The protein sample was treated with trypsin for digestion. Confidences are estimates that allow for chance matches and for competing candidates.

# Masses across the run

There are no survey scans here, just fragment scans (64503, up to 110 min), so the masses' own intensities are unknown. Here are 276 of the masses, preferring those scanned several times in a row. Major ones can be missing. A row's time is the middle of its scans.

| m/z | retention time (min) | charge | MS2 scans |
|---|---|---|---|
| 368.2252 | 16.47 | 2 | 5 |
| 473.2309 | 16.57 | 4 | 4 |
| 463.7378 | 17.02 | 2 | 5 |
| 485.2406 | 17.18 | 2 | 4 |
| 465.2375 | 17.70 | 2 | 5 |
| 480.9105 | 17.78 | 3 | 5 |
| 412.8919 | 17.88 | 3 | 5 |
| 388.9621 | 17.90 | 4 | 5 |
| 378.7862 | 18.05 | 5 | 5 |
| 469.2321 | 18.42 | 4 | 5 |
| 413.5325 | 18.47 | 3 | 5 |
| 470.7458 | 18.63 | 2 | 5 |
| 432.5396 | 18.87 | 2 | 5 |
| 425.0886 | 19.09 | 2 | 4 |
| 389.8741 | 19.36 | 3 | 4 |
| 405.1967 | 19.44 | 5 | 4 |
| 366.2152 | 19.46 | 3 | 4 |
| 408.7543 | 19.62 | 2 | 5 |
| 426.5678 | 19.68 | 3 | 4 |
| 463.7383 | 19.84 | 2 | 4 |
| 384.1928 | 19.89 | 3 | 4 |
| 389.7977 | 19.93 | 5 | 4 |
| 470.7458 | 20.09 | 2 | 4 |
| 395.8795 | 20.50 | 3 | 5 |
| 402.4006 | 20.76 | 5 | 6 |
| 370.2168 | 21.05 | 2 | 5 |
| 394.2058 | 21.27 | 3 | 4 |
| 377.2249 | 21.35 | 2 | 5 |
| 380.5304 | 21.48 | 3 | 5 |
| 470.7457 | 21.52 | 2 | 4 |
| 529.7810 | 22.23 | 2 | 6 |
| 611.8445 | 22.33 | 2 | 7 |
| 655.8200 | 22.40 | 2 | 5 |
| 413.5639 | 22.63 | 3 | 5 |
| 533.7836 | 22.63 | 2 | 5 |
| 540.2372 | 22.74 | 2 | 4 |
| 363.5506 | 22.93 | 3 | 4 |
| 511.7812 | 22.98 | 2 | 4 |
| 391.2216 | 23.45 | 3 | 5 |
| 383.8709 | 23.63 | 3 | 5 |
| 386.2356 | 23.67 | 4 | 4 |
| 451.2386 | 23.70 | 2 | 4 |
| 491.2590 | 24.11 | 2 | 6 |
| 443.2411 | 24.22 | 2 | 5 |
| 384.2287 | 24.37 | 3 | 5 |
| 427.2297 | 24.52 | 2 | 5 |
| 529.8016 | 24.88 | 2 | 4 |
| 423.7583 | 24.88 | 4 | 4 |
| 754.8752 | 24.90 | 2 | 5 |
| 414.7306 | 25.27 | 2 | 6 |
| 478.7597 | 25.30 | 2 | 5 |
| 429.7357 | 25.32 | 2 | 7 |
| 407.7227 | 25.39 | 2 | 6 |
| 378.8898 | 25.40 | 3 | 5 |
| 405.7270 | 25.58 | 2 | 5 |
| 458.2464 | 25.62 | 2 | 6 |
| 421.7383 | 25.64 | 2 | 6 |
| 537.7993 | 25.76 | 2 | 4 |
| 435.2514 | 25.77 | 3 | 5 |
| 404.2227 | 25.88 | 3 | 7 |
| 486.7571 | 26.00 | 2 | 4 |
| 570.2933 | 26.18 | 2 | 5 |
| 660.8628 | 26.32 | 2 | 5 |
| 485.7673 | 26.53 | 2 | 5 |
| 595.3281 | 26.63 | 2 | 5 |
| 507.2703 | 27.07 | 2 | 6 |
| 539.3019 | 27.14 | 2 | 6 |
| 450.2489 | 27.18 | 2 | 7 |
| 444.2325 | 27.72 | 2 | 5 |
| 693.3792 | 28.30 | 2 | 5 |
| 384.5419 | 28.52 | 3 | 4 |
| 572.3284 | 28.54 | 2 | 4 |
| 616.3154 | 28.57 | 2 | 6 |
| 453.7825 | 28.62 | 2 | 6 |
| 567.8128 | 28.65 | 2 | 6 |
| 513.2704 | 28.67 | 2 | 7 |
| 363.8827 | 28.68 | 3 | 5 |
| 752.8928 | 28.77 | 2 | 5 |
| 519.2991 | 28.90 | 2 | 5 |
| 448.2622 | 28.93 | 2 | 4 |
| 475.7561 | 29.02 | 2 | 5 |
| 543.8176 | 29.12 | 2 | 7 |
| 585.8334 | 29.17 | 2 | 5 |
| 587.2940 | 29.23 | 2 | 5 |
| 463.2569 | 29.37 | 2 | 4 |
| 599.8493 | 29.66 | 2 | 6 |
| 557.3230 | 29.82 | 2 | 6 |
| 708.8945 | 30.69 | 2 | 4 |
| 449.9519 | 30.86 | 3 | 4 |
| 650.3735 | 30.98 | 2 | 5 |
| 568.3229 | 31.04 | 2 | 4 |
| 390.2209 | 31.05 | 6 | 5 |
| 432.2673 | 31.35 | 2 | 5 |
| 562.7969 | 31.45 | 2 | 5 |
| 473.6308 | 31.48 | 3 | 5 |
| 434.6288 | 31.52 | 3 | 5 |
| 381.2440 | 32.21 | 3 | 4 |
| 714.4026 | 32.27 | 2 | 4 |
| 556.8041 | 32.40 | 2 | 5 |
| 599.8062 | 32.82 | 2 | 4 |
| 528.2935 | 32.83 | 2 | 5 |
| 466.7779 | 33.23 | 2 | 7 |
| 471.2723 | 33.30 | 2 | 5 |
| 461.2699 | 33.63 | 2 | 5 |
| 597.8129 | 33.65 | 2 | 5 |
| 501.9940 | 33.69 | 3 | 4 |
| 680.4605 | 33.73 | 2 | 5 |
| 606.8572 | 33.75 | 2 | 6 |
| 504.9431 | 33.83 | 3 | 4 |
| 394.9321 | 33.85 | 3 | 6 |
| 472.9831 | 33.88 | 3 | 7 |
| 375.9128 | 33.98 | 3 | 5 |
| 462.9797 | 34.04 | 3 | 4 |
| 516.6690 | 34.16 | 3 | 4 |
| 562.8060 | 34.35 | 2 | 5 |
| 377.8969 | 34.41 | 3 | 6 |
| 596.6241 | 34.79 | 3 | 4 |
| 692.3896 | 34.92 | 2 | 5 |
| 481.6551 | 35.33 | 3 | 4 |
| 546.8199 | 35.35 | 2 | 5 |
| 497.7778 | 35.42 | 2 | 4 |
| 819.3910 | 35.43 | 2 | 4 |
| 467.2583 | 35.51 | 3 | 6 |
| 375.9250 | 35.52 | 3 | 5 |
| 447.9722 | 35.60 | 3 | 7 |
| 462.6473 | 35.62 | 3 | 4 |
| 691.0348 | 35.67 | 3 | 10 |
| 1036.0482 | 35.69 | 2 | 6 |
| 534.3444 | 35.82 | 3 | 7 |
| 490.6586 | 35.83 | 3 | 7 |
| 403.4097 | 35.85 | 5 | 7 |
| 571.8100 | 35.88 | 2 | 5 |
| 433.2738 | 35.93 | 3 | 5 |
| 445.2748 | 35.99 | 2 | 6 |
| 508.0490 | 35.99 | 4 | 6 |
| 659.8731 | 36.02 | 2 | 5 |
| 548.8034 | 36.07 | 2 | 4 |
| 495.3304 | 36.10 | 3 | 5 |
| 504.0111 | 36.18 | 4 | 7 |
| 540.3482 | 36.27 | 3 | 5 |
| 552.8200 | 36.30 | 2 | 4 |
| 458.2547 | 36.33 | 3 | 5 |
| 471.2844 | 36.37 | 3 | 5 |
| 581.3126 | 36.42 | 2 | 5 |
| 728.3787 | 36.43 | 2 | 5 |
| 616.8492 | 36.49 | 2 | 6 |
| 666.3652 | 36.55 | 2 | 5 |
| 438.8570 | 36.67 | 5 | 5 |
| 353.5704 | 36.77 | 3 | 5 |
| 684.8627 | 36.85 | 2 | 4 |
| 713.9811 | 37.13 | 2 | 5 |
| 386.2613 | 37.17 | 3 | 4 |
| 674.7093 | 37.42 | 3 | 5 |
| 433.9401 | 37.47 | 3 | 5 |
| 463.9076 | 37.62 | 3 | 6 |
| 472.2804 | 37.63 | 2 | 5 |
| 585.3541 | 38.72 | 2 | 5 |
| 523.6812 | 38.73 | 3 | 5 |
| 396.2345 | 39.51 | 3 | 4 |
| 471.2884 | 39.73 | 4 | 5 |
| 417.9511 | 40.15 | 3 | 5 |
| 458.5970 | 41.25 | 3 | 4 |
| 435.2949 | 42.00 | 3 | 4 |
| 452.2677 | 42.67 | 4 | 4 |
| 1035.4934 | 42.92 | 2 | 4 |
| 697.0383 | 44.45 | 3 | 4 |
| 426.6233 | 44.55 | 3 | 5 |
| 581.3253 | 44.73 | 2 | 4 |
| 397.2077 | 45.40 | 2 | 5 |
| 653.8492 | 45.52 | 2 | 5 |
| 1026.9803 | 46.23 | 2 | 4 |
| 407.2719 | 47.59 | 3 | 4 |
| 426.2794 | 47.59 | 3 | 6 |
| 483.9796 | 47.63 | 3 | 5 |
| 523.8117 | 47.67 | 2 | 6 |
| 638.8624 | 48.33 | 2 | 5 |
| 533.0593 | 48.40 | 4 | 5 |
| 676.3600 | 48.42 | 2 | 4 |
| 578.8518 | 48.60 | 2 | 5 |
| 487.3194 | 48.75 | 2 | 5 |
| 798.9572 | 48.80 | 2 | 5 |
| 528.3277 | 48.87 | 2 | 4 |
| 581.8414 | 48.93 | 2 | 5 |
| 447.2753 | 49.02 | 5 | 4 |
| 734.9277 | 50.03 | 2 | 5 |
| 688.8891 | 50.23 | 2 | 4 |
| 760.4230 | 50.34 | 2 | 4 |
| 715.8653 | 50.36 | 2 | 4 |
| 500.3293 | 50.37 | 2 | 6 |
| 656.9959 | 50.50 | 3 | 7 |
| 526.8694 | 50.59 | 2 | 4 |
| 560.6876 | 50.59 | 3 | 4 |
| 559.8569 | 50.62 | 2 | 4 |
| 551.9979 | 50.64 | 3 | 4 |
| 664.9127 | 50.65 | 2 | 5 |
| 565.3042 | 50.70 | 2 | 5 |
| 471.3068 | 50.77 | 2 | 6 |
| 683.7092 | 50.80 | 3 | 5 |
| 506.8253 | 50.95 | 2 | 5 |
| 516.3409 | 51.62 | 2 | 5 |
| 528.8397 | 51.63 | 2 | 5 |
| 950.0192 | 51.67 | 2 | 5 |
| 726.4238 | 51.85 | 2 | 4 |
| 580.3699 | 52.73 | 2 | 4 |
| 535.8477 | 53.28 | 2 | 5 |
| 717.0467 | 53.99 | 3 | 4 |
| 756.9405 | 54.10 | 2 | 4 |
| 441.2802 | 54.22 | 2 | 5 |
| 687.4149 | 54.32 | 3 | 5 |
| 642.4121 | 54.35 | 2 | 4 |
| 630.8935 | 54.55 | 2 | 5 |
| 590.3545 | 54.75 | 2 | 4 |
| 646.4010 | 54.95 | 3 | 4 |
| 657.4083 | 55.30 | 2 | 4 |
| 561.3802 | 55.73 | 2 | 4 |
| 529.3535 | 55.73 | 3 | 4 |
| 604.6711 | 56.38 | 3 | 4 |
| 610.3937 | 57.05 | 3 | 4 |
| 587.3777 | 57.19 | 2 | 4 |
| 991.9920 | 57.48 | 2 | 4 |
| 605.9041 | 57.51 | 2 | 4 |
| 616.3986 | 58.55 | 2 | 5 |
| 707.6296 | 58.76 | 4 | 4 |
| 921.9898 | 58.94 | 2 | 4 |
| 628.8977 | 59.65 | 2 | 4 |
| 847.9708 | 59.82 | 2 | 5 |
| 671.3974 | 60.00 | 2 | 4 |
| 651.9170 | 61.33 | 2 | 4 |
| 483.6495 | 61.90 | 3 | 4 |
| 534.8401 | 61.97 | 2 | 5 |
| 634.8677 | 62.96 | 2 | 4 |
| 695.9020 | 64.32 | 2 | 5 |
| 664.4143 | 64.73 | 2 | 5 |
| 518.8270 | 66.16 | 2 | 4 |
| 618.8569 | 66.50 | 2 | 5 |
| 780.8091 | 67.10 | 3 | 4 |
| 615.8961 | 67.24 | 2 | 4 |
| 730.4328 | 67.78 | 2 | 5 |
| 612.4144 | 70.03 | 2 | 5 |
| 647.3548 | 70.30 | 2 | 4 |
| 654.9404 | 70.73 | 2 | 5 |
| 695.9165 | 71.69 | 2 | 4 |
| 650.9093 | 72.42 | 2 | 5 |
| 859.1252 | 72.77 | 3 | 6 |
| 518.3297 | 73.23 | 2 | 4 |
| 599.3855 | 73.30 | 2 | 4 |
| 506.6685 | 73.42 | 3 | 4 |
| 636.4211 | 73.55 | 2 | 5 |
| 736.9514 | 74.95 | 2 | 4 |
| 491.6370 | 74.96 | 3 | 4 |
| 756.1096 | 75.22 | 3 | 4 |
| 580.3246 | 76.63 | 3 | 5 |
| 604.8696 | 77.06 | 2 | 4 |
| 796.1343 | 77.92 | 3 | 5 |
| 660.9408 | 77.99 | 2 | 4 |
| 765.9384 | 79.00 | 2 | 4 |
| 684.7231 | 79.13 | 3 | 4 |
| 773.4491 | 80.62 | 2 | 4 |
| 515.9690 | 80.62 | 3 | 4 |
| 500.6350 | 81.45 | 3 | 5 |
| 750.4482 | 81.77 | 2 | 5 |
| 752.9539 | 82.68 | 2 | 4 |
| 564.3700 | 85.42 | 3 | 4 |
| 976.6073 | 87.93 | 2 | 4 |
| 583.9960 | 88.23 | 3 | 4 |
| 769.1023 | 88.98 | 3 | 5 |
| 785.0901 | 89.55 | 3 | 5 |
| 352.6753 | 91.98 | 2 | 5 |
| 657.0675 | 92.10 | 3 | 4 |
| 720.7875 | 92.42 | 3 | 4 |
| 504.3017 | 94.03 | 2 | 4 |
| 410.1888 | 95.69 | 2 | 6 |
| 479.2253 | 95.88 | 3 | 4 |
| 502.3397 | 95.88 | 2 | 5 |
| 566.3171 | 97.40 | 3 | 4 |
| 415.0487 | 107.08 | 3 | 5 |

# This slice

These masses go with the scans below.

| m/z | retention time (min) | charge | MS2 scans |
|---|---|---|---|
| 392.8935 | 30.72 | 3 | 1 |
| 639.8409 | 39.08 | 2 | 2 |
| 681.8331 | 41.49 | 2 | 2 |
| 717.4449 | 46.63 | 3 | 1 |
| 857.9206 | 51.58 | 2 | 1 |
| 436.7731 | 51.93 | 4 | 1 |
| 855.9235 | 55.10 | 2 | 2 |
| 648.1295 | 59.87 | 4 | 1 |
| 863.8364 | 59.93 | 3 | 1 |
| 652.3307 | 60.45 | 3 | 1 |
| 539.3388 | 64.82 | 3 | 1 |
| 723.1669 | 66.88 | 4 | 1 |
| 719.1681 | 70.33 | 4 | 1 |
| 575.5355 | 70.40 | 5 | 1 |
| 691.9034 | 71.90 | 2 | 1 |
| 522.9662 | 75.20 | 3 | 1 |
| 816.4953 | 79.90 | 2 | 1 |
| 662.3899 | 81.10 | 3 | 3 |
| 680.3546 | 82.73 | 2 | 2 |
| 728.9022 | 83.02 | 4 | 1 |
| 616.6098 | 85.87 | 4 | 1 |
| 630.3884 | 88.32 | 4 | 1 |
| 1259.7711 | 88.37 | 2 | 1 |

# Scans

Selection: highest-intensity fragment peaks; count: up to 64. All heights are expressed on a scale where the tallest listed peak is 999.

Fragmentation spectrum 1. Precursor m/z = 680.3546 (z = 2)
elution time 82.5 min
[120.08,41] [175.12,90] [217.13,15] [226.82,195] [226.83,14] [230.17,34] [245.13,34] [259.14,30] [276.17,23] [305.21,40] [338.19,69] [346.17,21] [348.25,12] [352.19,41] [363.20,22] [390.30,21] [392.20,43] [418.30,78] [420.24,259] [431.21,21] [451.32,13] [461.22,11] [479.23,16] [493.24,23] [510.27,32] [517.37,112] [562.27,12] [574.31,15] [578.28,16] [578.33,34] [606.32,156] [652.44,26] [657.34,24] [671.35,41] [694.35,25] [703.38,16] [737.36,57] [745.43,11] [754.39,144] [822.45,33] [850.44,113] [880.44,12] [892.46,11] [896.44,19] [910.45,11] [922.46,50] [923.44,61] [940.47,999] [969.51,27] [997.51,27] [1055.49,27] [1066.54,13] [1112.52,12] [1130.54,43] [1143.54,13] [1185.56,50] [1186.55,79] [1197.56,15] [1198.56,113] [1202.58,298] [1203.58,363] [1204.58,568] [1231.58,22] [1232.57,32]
Fragment matches: 175.12 = y1; 276.17 = y2; 363.20 = y3; 510.27 = y4; 657.34 = y5; 754.39 = y6; 940.47 = y7; 420.24 = b1; 606.32 = b2; 703.38 = b3; 850.44 = b4; 997.51 = b5; 259.14 = y2-NH3; 346.17 = y3-NH3; 493.24 = y4-NH3; 737.36 = y6-NH3; 922.46 = y7-H2O; 923.44 = y7-NH3; 1066.54 = b6-H2O; 578.33 = a2; 822.45 = a4; 969.51 = a5; 671.35 = precursor-H2O^2; 217.13 = internal-PF-CO; 245.13 = internal-PF; 392.20 = internal-PFF; 431.21 = internal-WPF; 479.23 = internal-PFFS; 578.28 = internal-WPFF; 120.08 = imm(F); 305.21 = intact tag
Possible peptides:
1. [TMTpro]-DWPFFSTR: 99%

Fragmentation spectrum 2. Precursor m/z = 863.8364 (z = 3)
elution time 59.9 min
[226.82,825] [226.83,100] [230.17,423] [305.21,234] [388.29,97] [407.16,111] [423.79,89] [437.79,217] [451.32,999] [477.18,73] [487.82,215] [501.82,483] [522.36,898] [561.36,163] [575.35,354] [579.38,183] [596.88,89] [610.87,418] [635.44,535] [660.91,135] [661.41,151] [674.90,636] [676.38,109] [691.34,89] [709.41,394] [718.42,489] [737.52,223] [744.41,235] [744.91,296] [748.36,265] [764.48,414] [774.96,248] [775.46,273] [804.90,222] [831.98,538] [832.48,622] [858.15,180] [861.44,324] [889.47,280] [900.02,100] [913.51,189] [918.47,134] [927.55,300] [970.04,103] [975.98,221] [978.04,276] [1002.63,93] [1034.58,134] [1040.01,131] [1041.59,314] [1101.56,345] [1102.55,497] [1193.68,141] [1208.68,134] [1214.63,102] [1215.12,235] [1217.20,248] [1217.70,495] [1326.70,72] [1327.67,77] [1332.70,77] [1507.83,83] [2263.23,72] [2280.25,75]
Fragment matches: 451.32 = y1; 522.36 = y2; 635.44 = y3; 764.48 = y4; 927.55 = y5; 1041.59 = y6; 737.52 = b1; 437.79 = b2^2; 1002.63 = b3; 501.82 = b3^2; 575.35 = b4^2; 610.87 = b5^2; 674.90 = b6^2; 718.42 = b7^2; 774.96 = b8^2; 831.98 = b9^2; 913.51 = b10^2; 978.04 = b11^2; 1034.58 = b12^2; 676.38 = y9-H2O^2; 709.41 = b7-H2O^2; 407.16 = internal-NYE; 305.21 = intact tag; 775.46 = b8^2 iso1; 832.48 = b9^2 iso1
Possible peptides:
1. [TMTpro]-K[TMTpro]HQFAQSLNYEIAK[TMTpro]: 99%

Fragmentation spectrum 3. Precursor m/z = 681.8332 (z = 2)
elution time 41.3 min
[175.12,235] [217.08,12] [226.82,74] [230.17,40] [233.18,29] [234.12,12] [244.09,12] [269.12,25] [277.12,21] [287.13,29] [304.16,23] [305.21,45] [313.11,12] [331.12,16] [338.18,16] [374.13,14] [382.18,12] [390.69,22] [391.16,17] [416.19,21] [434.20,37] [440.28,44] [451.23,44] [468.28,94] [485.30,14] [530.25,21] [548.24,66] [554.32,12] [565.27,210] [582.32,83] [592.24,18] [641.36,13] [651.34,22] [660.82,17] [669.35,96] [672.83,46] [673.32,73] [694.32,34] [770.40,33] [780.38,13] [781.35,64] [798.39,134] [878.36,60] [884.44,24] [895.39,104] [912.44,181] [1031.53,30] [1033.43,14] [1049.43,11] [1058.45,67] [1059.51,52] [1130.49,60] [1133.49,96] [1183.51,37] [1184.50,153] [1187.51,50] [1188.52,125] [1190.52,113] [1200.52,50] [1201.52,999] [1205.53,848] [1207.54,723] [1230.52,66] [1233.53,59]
Fragment matches: 175.12 = y1; 304.16 = y2; 451.23 = y3; 565.27 = y4; 694.32 = y5; 781.35 = y6; 895.39 = y7; 468.28 = b1; 582.32 = b2; 669.35 = b3; 798.39 = b4; 912.44 = b5; 1059.51 = b6; 287.13 = y2-NH3; 434.20 = y3-NH3; 548.24 = y4-NH3; 878.36 = y7-NH3; 651.34 = b3-H2O; 780.38 = b4-H2O; 440.28 = a1; 554.32 = a2; 641.36 = a3; 770.40 = a4; 884.44 = a5; 672.83 = precursor-H2O^2; 673.32 = precursor-NH3^2; 313.11 = internal-NSE-H2O; 331.12 = internal-NSE; 391.16 = internal-ENF; 305.21 = intact tag
Possible peptides:
1. [TMTpro]-YNSENFER: 99%

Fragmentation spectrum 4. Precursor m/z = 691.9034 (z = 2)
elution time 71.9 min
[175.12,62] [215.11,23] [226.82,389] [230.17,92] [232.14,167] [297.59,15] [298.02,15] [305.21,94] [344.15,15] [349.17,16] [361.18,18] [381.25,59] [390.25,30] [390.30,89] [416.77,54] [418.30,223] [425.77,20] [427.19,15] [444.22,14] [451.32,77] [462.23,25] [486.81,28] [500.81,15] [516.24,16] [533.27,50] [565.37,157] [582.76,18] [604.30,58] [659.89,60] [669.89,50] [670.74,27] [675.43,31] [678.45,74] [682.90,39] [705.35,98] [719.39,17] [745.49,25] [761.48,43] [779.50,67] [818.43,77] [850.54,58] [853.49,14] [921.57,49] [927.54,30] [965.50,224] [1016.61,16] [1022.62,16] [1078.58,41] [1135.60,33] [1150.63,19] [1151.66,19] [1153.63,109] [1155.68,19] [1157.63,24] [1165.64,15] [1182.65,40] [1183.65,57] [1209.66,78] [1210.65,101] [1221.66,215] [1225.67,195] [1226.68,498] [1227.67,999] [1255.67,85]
Fragment matches: 175.12 = y1; 232.14 = y2; 361.18 = y3; 462.23 = y4; 533.27 = y5; 604.30 = y6; 705.35 = y7; 818.43 = y8; 965.50 = y9; 418.30 = b1; 565.37 = b2; 678.45 = b3; 779.50 = b4; 850.54 = b5; 921.57 = b6; 1022.62 = b7; 1151.66 = b8; 215.11 = y2-NH3; 344.15 = y3-NH3; 444.22 = y4-H2O; 516.24 = y5-NH3; 761.48 = b4-H2O; 390.30 = a1; 682.90 = precursor-H2O^2; 305.21 = intact tag
Possible peptides:
1. [TMTpro]-LFITAATEGR: 99%

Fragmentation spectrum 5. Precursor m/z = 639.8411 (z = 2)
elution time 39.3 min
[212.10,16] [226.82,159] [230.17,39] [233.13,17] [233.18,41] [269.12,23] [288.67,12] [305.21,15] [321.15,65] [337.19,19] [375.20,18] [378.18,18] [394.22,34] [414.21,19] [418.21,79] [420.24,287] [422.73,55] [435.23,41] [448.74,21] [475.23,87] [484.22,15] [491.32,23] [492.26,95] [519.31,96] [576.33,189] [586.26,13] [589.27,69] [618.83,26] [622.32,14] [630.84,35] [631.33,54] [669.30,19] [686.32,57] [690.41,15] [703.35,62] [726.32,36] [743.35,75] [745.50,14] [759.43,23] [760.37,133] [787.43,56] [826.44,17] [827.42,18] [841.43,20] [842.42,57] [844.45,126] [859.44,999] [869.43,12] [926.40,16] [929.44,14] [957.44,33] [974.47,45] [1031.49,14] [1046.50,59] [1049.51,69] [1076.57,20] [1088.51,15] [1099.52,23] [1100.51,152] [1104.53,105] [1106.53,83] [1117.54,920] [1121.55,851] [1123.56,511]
Fragment matches: 435.23 = y3; 492.26 = y4; 703.35 = y6; 760.37 = y7; 859.44 = y8; 420.24 = b1; 519.31 = b2; 576.33 = b3; 787.43 = b5; 844.45 = b6; 321.15 = y2-NH3; 418.21 = y3-NH3; 475.23 = y4-NH3; 589.27 = y5-NH3; 686.32 = y6-NH3; 743.35 = y7-NH3; 842.42 = y8-NH3; 826.44 = b6-H2O; 827.42 = b6-NH3; 491.32 = a2; 759.43 = a5; 630.84 = precursor-H2O^2; 631.33 = precursor-NH3^2; 212.10 = internal-PN; 269.12 = internal-GPN; 305.21 = intact tag
Possible peptides:
1. [TMTpro]-DVGPNGPYR: 99%

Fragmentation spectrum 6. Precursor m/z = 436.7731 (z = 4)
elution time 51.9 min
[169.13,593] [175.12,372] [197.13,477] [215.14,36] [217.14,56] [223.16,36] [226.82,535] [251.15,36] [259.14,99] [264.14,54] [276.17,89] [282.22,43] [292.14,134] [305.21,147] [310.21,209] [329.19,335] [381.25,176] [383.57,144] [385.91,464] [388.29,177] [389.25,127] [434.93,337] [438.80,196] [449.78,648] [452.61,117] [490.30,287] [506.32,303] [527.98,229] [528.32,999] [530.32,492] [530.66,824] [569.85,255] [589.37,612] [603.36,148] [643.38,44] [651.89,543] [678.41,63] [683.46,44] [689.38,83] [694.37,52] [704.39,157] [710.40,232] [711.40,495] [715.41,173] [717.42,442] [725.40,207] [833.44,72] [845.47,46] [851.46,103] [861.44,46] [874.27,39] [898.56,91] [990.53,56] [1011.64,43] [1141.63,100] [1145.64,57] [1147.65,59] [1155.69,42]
Fragment matches: 175.12 = y1; 276.17 = y2; 389.25 = y3; 490.30 = y4; 589.37 = y5; 704.39 = y6; 851.46 = y7; 385.91 = b4^3; 678.41 = b6^2; 452.61 = b6^3; 259.14 = y2-NH3; 990.53 = y8-NH3; 438.80 = b2-NH3^2; 569.85 = b4-NH3^2; 305.21 = intact tag
Possible peptides:
1. [TMTpro]-K[TMTpro]RFDVTLTR: 99%

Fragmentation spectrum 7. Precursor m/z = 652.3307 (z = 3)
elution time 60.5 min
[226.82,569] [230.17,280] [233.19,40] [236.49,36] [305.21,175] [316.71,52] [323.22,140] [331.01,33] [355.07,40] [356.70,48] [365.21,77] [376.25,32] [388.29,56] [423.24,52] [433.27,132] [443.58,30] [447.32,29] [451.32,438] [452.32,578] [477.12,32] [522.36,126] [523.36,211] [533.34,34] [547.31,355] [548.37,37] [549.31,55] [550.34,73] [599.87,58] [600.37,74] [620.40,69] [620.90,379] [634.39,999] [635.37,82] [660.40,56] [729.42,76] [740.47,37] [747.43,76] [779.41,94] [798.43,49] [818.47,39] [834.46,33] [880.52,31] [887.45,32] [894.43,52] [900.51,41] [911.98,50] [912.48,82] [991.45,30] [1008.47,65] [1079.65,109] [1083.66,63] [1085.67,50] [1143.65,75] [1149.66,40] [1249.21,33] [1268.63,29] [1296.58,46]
Fragment matches: 549.31 = y4; 779.41 = y6; 894.43 = y7; 1008.47 = y8; 433.27 = b1; 547.31 = b2; 660.40 = b3; 747.43 = b4; 818.47 = b5; 991.45 = y8-NH3; 729.42 = b4-H2O; 305.21 = intact tag
Possible peptides:
1. [TMTpro]-QNLSAENDTENFLR: 99%

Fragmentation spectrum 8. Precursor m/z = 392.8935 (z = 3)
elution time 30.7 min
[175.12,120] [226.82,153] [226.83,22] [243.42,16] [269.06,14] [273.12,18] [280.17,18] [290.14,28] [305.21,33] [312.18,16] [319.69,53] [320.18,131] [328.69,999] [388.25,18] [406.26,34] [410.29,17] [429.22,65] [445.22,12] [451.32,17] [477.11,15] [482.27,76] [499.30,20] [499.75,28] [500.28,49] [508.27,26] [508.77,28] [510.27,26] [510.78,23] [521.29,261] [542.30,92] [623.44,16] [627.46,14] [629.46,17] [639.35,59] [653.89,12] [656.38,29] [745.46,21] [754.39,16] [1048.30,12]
Fragment matches: 175.12 = y1; 290.14 = y2; 280.17 = y4^2; 656.38 = y5; 328.69 = y5^2; 406.26 = b1; 521.29 = b2; 273.12 = y2-NH3; 429.22 = y3-NH3; 542.30 = y4-NH3; 639.35 = y5-NH3; 319.69 = y5-H2O^2; 320.18 = y5-NH3^2; 754.39 = y6-NH3; 482.27 = internal-DPIR; 305.21 = intact tag
Possible peptides:
1. [TMTpro]-TDPIRDR: 98%

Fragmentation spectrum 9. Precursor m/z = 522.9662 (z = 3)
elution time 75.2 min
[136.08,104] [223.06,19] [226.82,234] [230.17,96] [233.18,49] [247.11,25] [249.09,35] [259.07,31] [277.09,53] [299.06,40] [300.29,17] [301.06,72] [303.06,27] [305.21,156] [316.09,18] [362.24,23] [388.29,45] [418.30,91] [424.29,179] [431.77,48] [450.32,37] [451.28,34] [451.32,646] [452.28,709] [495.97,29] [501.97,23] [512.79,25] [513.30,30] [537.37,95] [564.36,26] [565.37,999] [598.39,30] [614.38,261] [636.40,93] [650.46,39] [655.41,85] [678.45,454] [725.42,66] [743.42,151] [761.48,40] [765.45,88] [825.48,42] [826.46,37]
Fragment matches: 451.32 = y1; 598.39 = y2; 655.41 = y3; 418.30 = b1; 565.37 = b2; 636.40 = b3; 765.45 = b4; 537.37 = a2; 305.21 = intact tag
Possible peptides:
1. [TMTpro]-LFAEM[Oxidation]GFK[TMTpro]: 99%

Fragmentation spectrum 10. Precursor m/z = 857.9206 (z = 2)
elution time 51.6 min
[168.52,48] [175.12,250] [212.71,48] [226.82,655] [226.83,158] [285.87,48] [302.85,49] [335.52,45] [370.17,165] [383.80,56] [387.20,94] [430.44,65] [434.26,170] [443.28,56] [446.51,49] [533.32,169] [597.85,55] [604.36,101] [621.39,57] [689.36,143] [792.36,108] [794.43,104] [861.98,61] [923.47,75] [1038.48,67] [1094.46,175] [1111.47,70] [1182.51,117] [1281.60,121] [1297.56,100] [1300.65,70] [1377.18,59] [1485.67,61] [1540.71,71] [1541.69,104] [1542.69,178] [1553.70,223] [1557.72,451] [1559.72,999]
Fragment matches: 175.12 = y1; 387.20 = y3; 792.36 = y6; 1111.47 = y8; 1182.51 = y9; 434.26 = b1; 533.32 = b2; 604.36 = b3; 794.43 = b4; 923.47 = b5; 1540.71 = b10; 370.17 = y3-NH3; 1094.46 = y8-NH3
Possible peptides:
1. [TMTpro]-EVAW[Trp->Kynurenin]EQNYPDR: 90%

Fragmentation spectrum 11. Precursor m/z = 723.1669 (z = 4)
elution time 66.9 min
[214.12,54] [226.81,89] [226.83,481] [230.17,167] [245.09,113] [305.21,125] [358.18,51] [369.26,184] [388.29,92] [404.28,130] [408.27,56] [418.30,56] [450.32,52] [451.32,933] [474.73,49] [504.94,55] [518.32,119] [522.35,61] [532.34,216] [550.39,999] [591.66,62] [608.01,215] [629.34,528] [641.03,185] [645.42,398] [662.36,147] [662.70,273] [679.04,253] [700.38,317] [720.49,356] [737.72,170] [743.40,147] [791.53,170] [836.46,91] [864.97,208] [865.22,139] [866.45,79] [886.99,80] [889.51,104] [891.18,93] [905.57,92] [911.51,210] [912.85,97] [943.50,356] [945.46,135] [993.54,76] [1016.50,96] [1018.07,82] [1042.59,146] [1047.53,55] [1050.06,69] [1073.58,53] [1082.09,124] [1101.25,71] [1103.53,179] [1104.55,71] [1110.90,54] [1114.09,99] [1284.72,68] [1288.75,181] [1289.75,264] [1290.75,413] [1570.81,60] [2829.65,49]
Fragment matches: 451.32 = y1; 550.39 = y2; 720.49 = y4; 791.53 = y5; 905.57 = y6; 369.26 = b1^2; 943.50 = b11^2; 629.34 = b11^3; 662.36 = b12^3; 1050.06 = b13^2; 700.38 = b13^3; 1114.09 = b15^2; 305.21 = intact tag; 662.70 = b12^3 iso1
Possible peptides:
1. [TMTpro]-K[TMTpro]PGM[Oxidation]DRSDLFNVNAGIVK[TMTpro]: 90%

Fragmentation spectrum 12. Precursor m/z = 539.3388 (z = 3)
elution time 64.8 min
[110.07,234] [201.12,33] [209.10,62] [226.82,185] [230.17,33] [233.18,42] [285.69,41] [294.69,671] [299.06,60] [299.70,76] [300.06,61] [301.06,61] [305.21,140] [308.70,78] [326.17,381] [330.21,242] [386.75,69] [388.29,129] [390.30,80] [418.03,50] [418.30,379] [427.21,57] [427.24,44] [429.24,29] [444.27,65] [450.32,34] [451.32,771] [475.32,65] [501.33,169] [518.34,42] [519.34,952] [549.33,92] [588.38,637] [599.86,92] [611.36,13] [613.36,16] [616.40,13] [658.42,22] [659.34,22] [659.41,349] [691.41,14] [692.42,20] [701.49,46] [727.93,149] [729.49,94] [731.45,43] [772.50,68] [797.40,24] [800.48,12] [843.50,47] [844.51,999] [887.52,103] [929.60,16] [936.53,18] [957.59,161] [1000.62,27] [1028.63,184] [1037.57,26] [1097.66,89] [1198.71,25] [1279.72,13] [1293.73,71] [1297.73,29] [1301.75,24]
Fragment matches: 451.32 = y1; 588.38 = y2; 294.69 = y2^2; 659.41 = y3; 330.21 = y3^2; 772.50 = y4; 386.75 = y4^2; 887.52 = y5; 444.27 = y5^2; 1000.62 = y6; 1097.66 = y7; 549.33 = y7^2; 1198.71 = y8; 599.86 = y8^2; 418.30 = b1; 519.34 = b2; 616.40 = b3; 729.49 = b4; 844.51 = b5; 957.59 = b6; 1028.63 = b7; 501.33 = b2-H2O; 390.30 = a1; 701.49 = a4; 929.60 = a6; 209.10 = internal-AH; 326.17 = internal-PID; 110.07 = imm(H); 305.21 = intact tag
Possible peptides:
1. [TMTpro]-ITPIDIAHK[TMTpro]: 99%

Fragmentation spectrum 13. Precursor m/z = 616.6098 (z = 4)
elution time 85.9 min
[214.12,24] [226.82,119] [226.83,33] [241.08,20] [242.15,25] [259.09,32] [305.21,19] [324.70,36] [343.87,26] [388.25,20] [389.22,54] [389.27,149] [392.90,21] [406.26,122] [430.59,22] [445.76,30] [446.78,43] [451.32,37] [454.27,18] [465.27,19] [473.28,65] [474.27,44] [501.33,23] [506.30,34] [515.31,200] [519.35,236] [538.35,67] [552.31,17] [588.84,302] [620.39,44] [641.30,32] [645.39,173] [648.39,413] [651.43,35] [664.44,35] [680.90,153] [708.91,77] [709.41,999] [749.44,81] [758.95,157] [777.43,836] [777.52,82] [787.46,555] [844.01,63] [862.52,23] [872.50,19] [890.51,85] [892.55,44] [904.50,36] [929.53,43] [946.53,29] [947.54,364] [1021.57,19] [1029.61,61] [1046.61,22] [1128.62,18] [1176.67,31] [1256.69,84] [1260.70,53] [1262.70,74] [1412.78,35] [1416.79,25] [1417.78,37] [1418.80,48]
Fragment matches: 664.44 = y3; 777.52 = y4; 389.27 = y4^2; 892.55 = y5; 446.78 = y5^2; 1029.61 = y6; 515.31 = y6^2; 343.87 = y6^3; 1176.67 = y7; 588.84 = y7^2; 392.90 = y7^3; 645.39 = y8^2; 430.59 = y8^3; 680.90 = y9^2; 454.27 = y9^3; 709.41 = y10^2; 473.28 = y10^3; 758.95 = y11^2; 506.30 = y11^3; 787.46 = y12^2; 844.01 = y13^2; 406.26 = b1; 519.35 = b2; 648.39 = b3; 777.43 = b4; 890.51 = b5; 947.54 = b6; 1046.61 = b7; 501.33 = b2-H2O; 872.50 = b5-H2O; 929.53 = b6-H2O; 620.39 = a3; 749.44 = a4; 862.52 = a5; 214.12 = internal-GVG; 241.08 = internal-EE-H2O; 242.15 = internal-GAL; 259.09 = internal-EE; 389.22 = internal-GALF; 305.21 = intact tag
Possible peptides:
1. [TMTpro]-TLEELGVGALFHDIGK[TMTpro]R: 99%

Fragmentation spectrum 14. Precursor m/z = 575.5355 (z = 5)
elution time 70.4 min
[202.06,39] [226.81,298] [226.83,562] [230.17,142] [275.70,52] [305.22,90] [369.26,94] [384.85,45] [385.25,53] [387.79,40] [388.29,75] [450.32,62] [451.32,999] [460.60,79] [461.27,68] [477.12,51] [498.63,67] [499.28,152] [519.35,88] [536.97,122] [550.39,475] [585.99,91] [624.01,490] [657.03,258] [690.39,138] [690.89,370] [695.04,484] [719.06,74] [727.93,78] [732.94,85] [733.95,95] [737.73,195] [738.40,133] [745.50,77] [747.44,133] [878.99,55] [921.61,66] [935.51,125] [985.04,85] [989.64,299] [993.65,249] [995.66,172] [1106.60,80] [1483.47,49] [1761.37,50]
Compared with scan 11, the neutral mass is about 16.00 Da lighter. The peaks in common include that scan's b1^2, y1 and y2. Moved by the same mass, divided by the ion's charge: that scan's b11^2 to 935.51, b11^3 to 624.01, b12^3 to 657.03, b13^3 to 695.04.
Fragment matches: 451.32 = y1; 550.39 = y2; 275.70 = y2^2; 747.44 = y11^2; 369.26 = b1^2; 690.89 = b7^2; 499.28 = b8^3; 536.97 = b9^3; 585.99 = b10^3; 935.51 = b11^2; 624.01 = b11^3; 985.04 = b12^2; 657.03 = b12^3; 695.04 = b13^3; 737.73 = b15^3; 305.22 = intact tag
Possible peptides:
1. [TMTpro]-K[TMTpro]PGMDRSDLFNVNAGIVK[TMTpro]: 98%

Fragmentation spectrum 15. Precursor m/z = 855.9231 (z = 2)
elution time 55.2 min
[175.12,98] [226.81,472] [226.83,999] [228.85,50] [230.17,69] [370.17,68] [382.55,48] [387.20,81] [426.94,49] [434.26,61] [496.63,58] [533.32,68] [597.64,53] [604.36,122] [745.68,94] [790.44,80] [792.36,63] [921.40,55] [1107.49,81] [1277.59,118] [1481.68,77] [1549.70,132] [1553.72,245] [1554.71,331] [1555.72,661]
Against scan 10, this peptide measures about 4.00 Da lighter. Shared peaks include scan 10's b1, b2, b3, y1, y3 and y6. Moved by the same mass: that scan's b4 to 790.44, y8 to 1107.49.
Fragment matches: 175.12 = y1; 387.20 = y3; 792.36 = y6; 921.40 = y7; 1107.49 = y8; 1277.59 = y10; 434.26 = b1; 533.32 = b2; 604.36 = b3; 790.44 = b4; 370.17 = y3-NH3
Possible peptides:
1. [TMTpro]-EVAWEQNYPDR: 99%

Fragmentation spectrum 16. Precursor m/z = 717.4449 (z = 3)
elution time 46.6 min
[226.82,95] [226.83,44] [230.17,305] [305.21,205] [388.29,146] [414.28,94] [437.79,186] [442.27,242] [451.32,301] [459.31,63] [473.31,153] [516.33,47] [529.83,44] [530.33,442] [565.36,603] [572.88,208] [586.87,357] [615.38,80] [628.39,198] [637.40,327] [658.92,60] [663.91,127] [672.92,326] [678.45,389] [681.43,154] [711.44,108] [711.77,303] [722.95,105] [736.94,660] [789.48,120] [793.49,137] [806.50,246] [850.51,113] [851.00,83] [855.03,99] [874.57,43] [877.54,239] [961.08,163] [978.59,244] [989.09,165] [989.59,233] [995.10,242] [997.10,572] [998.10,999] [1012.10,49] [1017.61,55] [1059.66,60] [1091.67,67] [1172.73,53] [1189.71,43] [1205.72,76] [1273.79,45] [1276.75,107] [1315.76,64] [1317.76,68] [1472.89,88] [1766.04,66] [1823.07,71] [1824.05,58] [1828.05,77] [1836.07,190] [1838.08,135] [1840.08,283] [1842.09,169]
Fragment matches: 451.32 = y1; 565.36 = y2; 678.45 = y3; 806.50 = y4; 877.54 = y5; 978.59 = y6; 1091.67 = y7; 1205.72 = y8; 1276.75 = y9; 855.03 = y10^2; 442.27 = b1; 874.57 = b2; 437.79 = b2^2; 473.31 = b3^2; 1059.66 = b4; 530.33 = b4^2; 1172.73 = b5; 586.87 = b5^2; 1273.79 = b6; 637.40 = b6^2; 672.92 = b7^2; 1472.89 = b8; 736.94 = b8^2; 793.49 = b9^2; 850.51 = b10^2; 789.48 = y4-NH3; 628.39 = b6-H2O^2; 663.91 = b7-H2O^2; 414.28 = a1; 711.44 = precursor-H2O^3; 711.77 = precursor-NH3^3; 305.21 = intact tag
Possible peptides:
1. [TMTpro]-HK[TMTpro]ANLTAQINK[TMTpro]: 99%

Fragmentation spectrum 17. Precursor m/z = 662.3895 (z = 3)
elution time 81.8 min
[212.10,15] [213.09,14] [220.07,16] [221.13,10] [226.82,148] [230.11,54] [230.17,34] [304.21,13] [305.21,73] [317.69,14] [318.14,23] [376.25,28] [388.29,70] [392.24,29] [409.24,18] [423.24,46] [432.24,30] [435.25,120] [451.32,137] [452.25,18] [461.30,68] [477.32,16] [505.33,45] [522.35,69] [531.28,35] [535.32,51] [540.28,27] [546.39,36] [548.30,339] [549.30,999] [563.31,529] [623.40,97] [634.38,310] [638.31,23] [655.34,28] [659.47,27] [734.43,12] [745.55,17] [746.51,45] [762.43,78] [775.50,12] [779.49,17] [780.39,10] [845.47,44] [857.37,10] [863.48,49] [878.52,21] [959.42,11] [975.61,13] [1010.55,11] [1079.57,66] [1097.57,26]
Fragment matches: 230.11 = y2; 775.50 = y4; 975.61 = y6; 392.24 = b1; 505.33 = b2; 634.38 = b3; 762.43 = b4; 863.48 = b5; 1010.55 = b6; 1097.57 = b7; 878.52 = b10^2; 212.10 = y2-H2O; 213.09 = y2-NH3; 845.47 = b5-H2O; 1079.57 = b7-H2O; 734.43 = a4; 305.21 = intact tag
Possible peptides:
1. [TMTpro]-SIEQTFSIIK[TMTpro]PN: 99%

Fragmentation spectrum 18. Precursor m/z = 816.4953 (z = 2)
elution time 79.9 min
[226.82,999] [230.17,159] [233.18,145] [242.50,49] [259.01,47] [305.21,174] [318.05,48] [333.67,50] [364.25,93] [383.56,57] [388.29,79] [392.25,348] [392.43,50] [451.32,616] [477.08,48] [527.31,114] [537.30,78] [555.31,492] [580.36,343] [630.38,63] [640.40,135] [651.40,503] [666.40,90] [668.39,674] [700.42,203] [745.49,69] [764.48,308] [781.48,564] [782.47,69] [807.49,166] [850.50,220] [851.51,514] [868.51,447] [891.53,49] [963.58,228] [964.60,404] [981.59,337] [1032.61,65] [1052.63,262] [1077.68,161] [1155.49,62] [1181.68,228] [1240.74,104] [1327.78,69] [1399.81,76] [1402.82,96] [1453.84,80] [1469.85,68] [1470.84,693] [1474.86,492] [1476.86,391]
Fragment matches: 451.32 = y1; 580.36 = y2; 651.40 = y3; 764.48 = y4; 851.51 = y5; 964.60 = y6; 1077.68 = y7; 1240.74 = y8; 392.25 = b1; 555.31 = b2; 668.39 = b3; 781.48 = b4; 868.51 = b5; 981.59 = b6; 1052.63 = b7; 1181.68 = b8; 537.30 = b2-H2O; 850.50 = b5-H2O; 963.58 = b6-H2O; 364.25 = a1; 527.31 = a2; 640.40 = a3; 807.49 = precursor-H2O^2; 305.21 = intact tag
Possible peptides:
1. [TMTpro]-SYILSLAEK[TMTpro]: 99%

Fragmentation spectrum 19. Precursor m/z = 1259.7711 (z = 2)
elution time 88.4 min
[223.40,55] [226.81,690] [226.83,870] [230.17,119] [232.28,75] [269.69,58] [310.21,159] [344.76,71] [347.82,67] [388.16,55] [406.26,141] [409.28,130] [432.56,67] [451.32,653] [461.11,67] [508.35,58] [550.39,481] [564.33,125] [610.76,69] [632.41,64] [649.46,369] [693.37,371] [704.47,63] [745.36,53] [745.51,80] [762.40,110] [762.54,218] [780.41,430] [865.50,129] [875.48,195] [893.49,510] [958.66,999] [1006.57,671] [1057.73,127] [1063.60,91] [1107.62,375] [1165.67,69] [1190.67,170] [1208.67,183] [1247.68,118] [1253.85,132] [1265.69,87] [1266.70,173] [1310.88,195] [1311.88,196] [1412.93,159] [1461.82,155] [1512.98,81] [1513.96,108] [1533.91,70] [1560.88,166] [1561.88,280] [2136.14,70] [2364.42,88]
Fragment matches: 451.32 = y1; 550.39 = y2; 649.46 = y3; 762.54 = y4; 958.66 = y6; 1057.73 = y7; 1253.85 = y9; 1310.88 = y10; 1512.98 = y12; 406.26 = b1; 564.33 = b3; 693.37 = b4; 780.41 = b5; 893.49 = b6; 1006.57 = b7; 1107.62 = b8; 1208.67 = b9; 1265.69 = b10; 1461.82 = b12; 1560.88 = b13; 745.51 = y4-NH3; 762.40 = b5-H2O; 875.48 = b6-H2O; 1190.67 = b9-H2O; 1247.68 = b10-H2O; 865.50 = a6; 310.21 = internal-PVI; 409.28 = internal-VPVI; 508.35 = internal-PVIVV; 1311.88 = y10 iso1; 1561.88 = b13 iso1
Possible peptides:
1. [TMTpro]-TSAESILTTGPVVPVIVVK[TMTpro]: 99%

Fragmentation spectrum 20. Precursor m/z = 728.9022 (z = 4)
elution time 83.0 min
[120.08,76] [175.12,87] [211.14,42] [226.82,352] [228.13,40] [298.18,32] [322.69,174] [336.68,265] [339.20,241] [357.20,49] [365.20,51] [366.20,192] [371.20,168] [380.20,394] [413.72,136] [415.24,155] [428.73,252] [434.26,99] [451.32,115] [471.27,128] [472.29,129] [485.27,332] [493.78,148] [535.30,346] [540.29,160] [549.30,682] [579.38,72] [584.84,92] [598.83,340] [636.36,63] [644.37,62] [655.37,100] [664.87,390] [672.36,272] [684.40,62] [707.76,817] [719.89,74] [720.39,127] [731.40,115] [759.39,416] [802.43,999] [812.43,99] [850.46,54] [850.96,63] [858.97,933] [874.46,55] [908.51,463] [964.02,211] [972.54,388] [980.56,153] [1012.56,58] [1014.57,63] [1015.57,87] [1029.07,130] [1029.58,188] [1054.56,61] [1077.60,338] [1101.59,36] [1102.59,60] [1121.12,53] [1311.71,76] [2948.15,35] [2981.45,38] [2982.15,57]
Fragment matches: 175.12 = y1; 472.29 = y4; 415.24 = y8^2; 636.36 = y12^2; 664.87 = y13^2; 802.43 = y15^2; 858.97 = y16^2; 908.51 = y17^2; 972.54 = y18^2; 1029.07 = y19^2; 1077.60 = y20^2; 1121.12 = y21^2; 434.26 = b1; 535.30 = b2; 672.36 = b3; 336.68 = b3^2; 759.39 = b4; 380.20 = b4^2; 428.73 = b5^2; 485.27 = b6^2; 549.30 = b7^2; 598.83 = b8^2; 655.37 = b9^2; 228.13 = y4-NH3^2; 812.43 = y8-NH3; 1054.56 = y10-NH3; 1311.71 = y13-NH3; 850.46 = y16-NH3^2; 964.02 = y18-NH3^2; 371.20 = b4-H2O^2; 540.29 = b7-H2O^2; 720.39 = b10-NH3^2; 644.37 = a3; 731.40 = a4; 211.14 = internal-PL; 298.18 = internal-SPL; 339.20 = internal-PLQ; 120.08 = imm(F); 850.96 = y16-NH3^2 iso1; 1029.58 = y19^2 iso1
Possible peptides:
1. [TMTpro]-ETHSPLQVIFQGSLLESGGRPVTR: 99%

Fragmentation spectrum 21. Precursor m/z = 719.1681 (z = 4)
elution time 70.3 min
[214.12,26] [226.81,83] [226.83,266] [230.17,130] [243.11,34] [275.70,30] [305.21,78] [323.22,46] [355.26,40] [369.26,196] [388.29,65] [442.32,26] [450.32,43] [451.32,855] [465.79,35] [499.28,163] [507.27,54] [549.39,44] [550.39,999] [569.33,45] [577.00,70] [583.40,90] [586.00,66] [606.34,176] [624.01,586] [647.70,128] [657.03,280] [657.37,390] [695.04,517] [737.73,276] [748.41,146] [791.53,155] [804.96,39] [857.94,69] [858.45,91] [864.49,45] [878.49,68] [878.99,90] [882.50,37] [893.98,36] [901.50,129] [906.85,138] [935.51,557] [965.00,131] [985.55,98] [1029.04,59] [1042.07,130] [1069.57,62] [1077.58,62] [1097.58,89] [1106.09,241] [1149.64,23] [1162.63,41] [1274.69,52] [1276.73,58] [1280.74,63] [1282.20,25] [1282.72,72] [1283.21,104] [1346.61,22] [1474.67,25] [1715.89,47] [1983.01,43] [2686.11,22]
Same neutral mass as scan 14, in a different charge state and at about the same time. Recurring here: that scan's b11^2, b11^3, b12^3, b13^3, b15^3, y1, y2 and y2^2.
Fragment matches: 451.32 = y1; 550.39 = y2; 275.70 = y2^2; 791.53 = y5; 369.26 = b1^2; 569.33 = b5^2; 748.41 = b8^2; 499.28 = b8^3; 804.96 = b9^2; 878.49 = b10^2; 586.00 = b10^3; 935.51 = b11^2; 624.01 = b11^3; 657.03 = b12^3; 1042.07 = b13^2; 695.04 = b13^3; 1077.58 = b14^2; 1106.09 = b15^2; 737.73 = b15^3; 1162.63 = b16^2; 1276.73 = b6-NH3; 1097.58 = b15-NH3^2; 214.12 = internal-NV; 243.11 = internal-NAG; 305.21 = intact tag; 657.37 = b12^3 iso1; 878.99 = b10^2 iso1
Possible peptides:
1. [TMTpro]-K[TMTpro]PGMDRSDLFNVNAGIVK[TMTpro]: 99%

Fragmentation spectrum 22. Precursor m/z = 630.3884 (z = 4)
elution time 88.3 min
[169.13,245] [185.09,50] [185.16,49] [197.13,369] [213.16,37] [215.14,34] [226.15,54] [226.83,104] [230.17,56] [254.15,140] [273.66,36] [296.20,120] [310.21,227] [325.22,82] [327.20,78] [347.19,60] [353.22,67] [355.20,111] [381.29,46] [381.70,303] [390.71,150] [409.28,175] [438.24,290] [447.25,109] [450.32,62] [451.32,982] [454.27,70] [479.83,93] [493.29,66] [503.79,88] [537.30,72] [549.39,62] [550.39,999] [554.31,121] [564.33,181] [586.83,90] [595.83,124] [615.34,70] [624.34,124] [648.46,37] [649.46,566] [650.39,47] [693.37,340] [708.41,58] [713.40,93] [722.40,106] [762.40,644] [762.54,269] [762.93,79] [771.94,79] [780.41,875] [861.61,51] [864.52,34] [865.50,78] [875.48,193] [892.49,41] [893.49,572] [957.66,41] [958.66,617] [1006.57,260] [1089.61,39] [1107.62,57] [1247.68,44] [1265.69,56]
The same neutral mass as scan 19, at another charge and at about the same time. Recurring here: that scan's b7, b8, b10, y1, y2, y3, y4 and y6.
Fragment matches: 451.32 = y1; 550.39 = y2; 649.46 = y3; 762.54 = y4; 861.61 = y5; 958.66 = y6; 479.83 = y6^2; 493.29 = b2; 564.33 = b3; 693.37 = b4; 780.41 = b5; 893.49 = b6; 1006.57 = b7; 1107.62 = b8; 1265.69 = b10; 762.40 = b5-H2O; 875.48 = b6-H2O; 1089.61 = b8-H2O; 1247.68 = b10-H2O; 865.50 = a6; 169.13 = internal-PV-CO; 185.16 = internal-VI-CO; 197.13 = internal-PV; 213.16 = internal-VI; 215.14 = internal-LT; 254.15 = internal-GPV; 296.20 = internal-PVV; 310.21 = internal-PVI; 353.22 = internal-GPVV; 355.20 = internal-TGPV; 409.28 = internal-VPVI
Possible peptides:
1. [TMTpro]-TSAESILTTGPVVPVIVVK[TMTpro]: 99%

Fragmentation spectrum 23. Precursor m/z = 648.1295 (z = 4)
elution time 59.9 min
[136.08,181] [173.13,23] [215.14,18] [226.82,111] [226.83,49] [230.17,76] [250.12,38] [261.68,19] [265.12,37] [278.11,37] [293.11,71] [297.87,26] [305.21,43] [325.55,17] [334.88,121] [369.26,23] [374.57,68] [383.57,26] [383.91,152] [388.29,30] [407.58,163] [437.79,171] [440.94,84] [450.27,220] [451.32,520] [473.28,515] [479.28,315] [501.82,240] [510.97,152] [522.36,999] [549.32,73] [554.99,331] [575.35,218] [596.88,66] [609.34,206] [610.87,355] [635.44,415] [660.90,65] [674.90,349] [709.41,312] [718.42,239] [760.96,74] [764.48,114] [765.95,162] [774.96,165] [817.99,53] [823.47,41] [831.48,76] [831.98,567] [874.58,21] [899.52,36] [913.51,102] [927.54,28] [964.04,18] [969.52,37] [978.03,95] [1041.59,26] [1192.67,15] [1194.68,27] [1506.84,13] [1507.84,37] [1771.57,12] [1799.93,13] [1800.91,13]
Same neutral mass as scan 2, at another charge and at about the same time. The peaks in common include scan 2's b10^2, b11^2, y1, y2, y3, y4, y5 and y6.
Fragment matches: 451.32 = y1; 522.36 = y2; 261.68 = y2^2; 635.44 = y3; 764.48 = y4; 927.54 = y5; 1041.59 = y6; 369.26 = b1^2; 874.58 = b2; 437.79 = b2^2; 501.82 = b3^2; 334.88 = b3^3; 575.35 = b4^2; 383.91 = b4^3; 610.87 = b5^2; 407.58 = b5^3; 674.90 = b6^2; 450.27 = b6^3; 718.42 = b7^2; 479.28 = b7^3; 774.96 = b8^2; 831.98 = b9^2; 554.99 = b9^3; 913.51 = b10^2; 609.34 = b10^3; 978.03 = b11^2; 709.41 = b7-H2O^2; 765.95 = b8-H2O^2; 823.47 = b9-NH3^2; 969.52 = b11-NH3^2; 250.12 = internal-NY-CO; 265.12 = internal-YE-CO; 278.11 = internal-NY; 293.11 = internal-YE; 136.08 = imm(Y); 305.21 = intact tag
Possible peptides:
1. [TMTpro]-K[TMTpro]HQFAQSLNYEIAK[TMTpro]: 99%

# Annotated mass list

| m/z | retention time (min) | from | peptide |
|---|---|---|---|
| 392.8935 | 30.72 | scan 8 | [TMTpro]-TDPIRDR |
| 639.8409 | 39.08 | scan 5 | [TMTpro]-DVGPNGPYR |
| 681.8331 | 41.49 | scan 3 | [TMTpro]-YNSENFER |
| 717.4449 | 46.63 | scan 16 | [TMTpro]-HK[TMTpro]ANLTAQINK[TMTpro] |
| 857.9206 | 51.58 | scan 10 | [TMTpro]-EVAW[Trp->Kynurenin]EQNYPDR |
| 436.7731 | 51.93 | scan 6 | [TMTpro]-K[TMTpro]RFDVTLTR |
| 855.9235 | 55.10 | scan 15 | [TMTpro]-EVAWEQNYPDR |
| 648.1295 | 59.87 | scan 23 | [TMTpro]-K[TMTpro]HQFAQSLNYEIAK[TMTpro] |
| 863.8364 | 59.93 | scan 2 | [TMTpro]-K[TMTpro]HQFAQSLNYEIAK[TMTpro] |
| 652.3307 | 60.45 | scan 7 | [TMTpro]-QNLSAENDTENFLR |
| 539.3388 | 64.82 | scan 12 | [TMTpro]-ITPIDIAHK[TMTpro] |
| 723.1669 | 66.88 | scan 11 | [TMTpro]-K[TMTpro]PGM[Oxidation]DRSDLFNVNAGIVK[TMTpro] |
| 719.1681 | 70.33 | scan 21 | [TMTpro]-K[TMTpro]PGMDRSDLFNVNAGIVK[TMTpro] |
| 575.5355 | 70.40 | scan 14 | [TMTpro]-K[TMTpro]PGMDRSDLFNVNAGIVK[TMTpro] |
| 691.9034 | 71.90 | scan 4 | [TMTpro]-LFITAATEGR |
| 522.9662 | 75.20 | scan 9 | [TMTpro]-LFAEM[Oxidation]GFK[TMTpro] |
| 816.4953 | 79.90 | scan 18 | [TMTpro]-SYILSLAEK[TMTpro] |
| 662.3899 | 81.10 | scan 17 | [TMTpro]-SIEQTFSIIK[TMTpro]PN |
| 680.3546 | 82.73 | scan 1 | [TMTpro]-DWPFFSTR |
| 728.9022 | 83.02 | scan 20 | [TMTpro]-ETHSPLQVIFQGSLLESGGRPVTR |
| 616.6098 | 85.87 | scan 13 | [TMTpro]-TLEELGVGALFHDIGK[TMTpro]R |
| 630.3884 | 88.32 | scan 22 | [TMTpro]-TSAESILTTGPVVPVIVVK[TMTpro] |
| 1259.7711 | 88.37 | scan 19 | [TMTpro]-TSAESILTTGPVVPVIVVK[TMTpro] |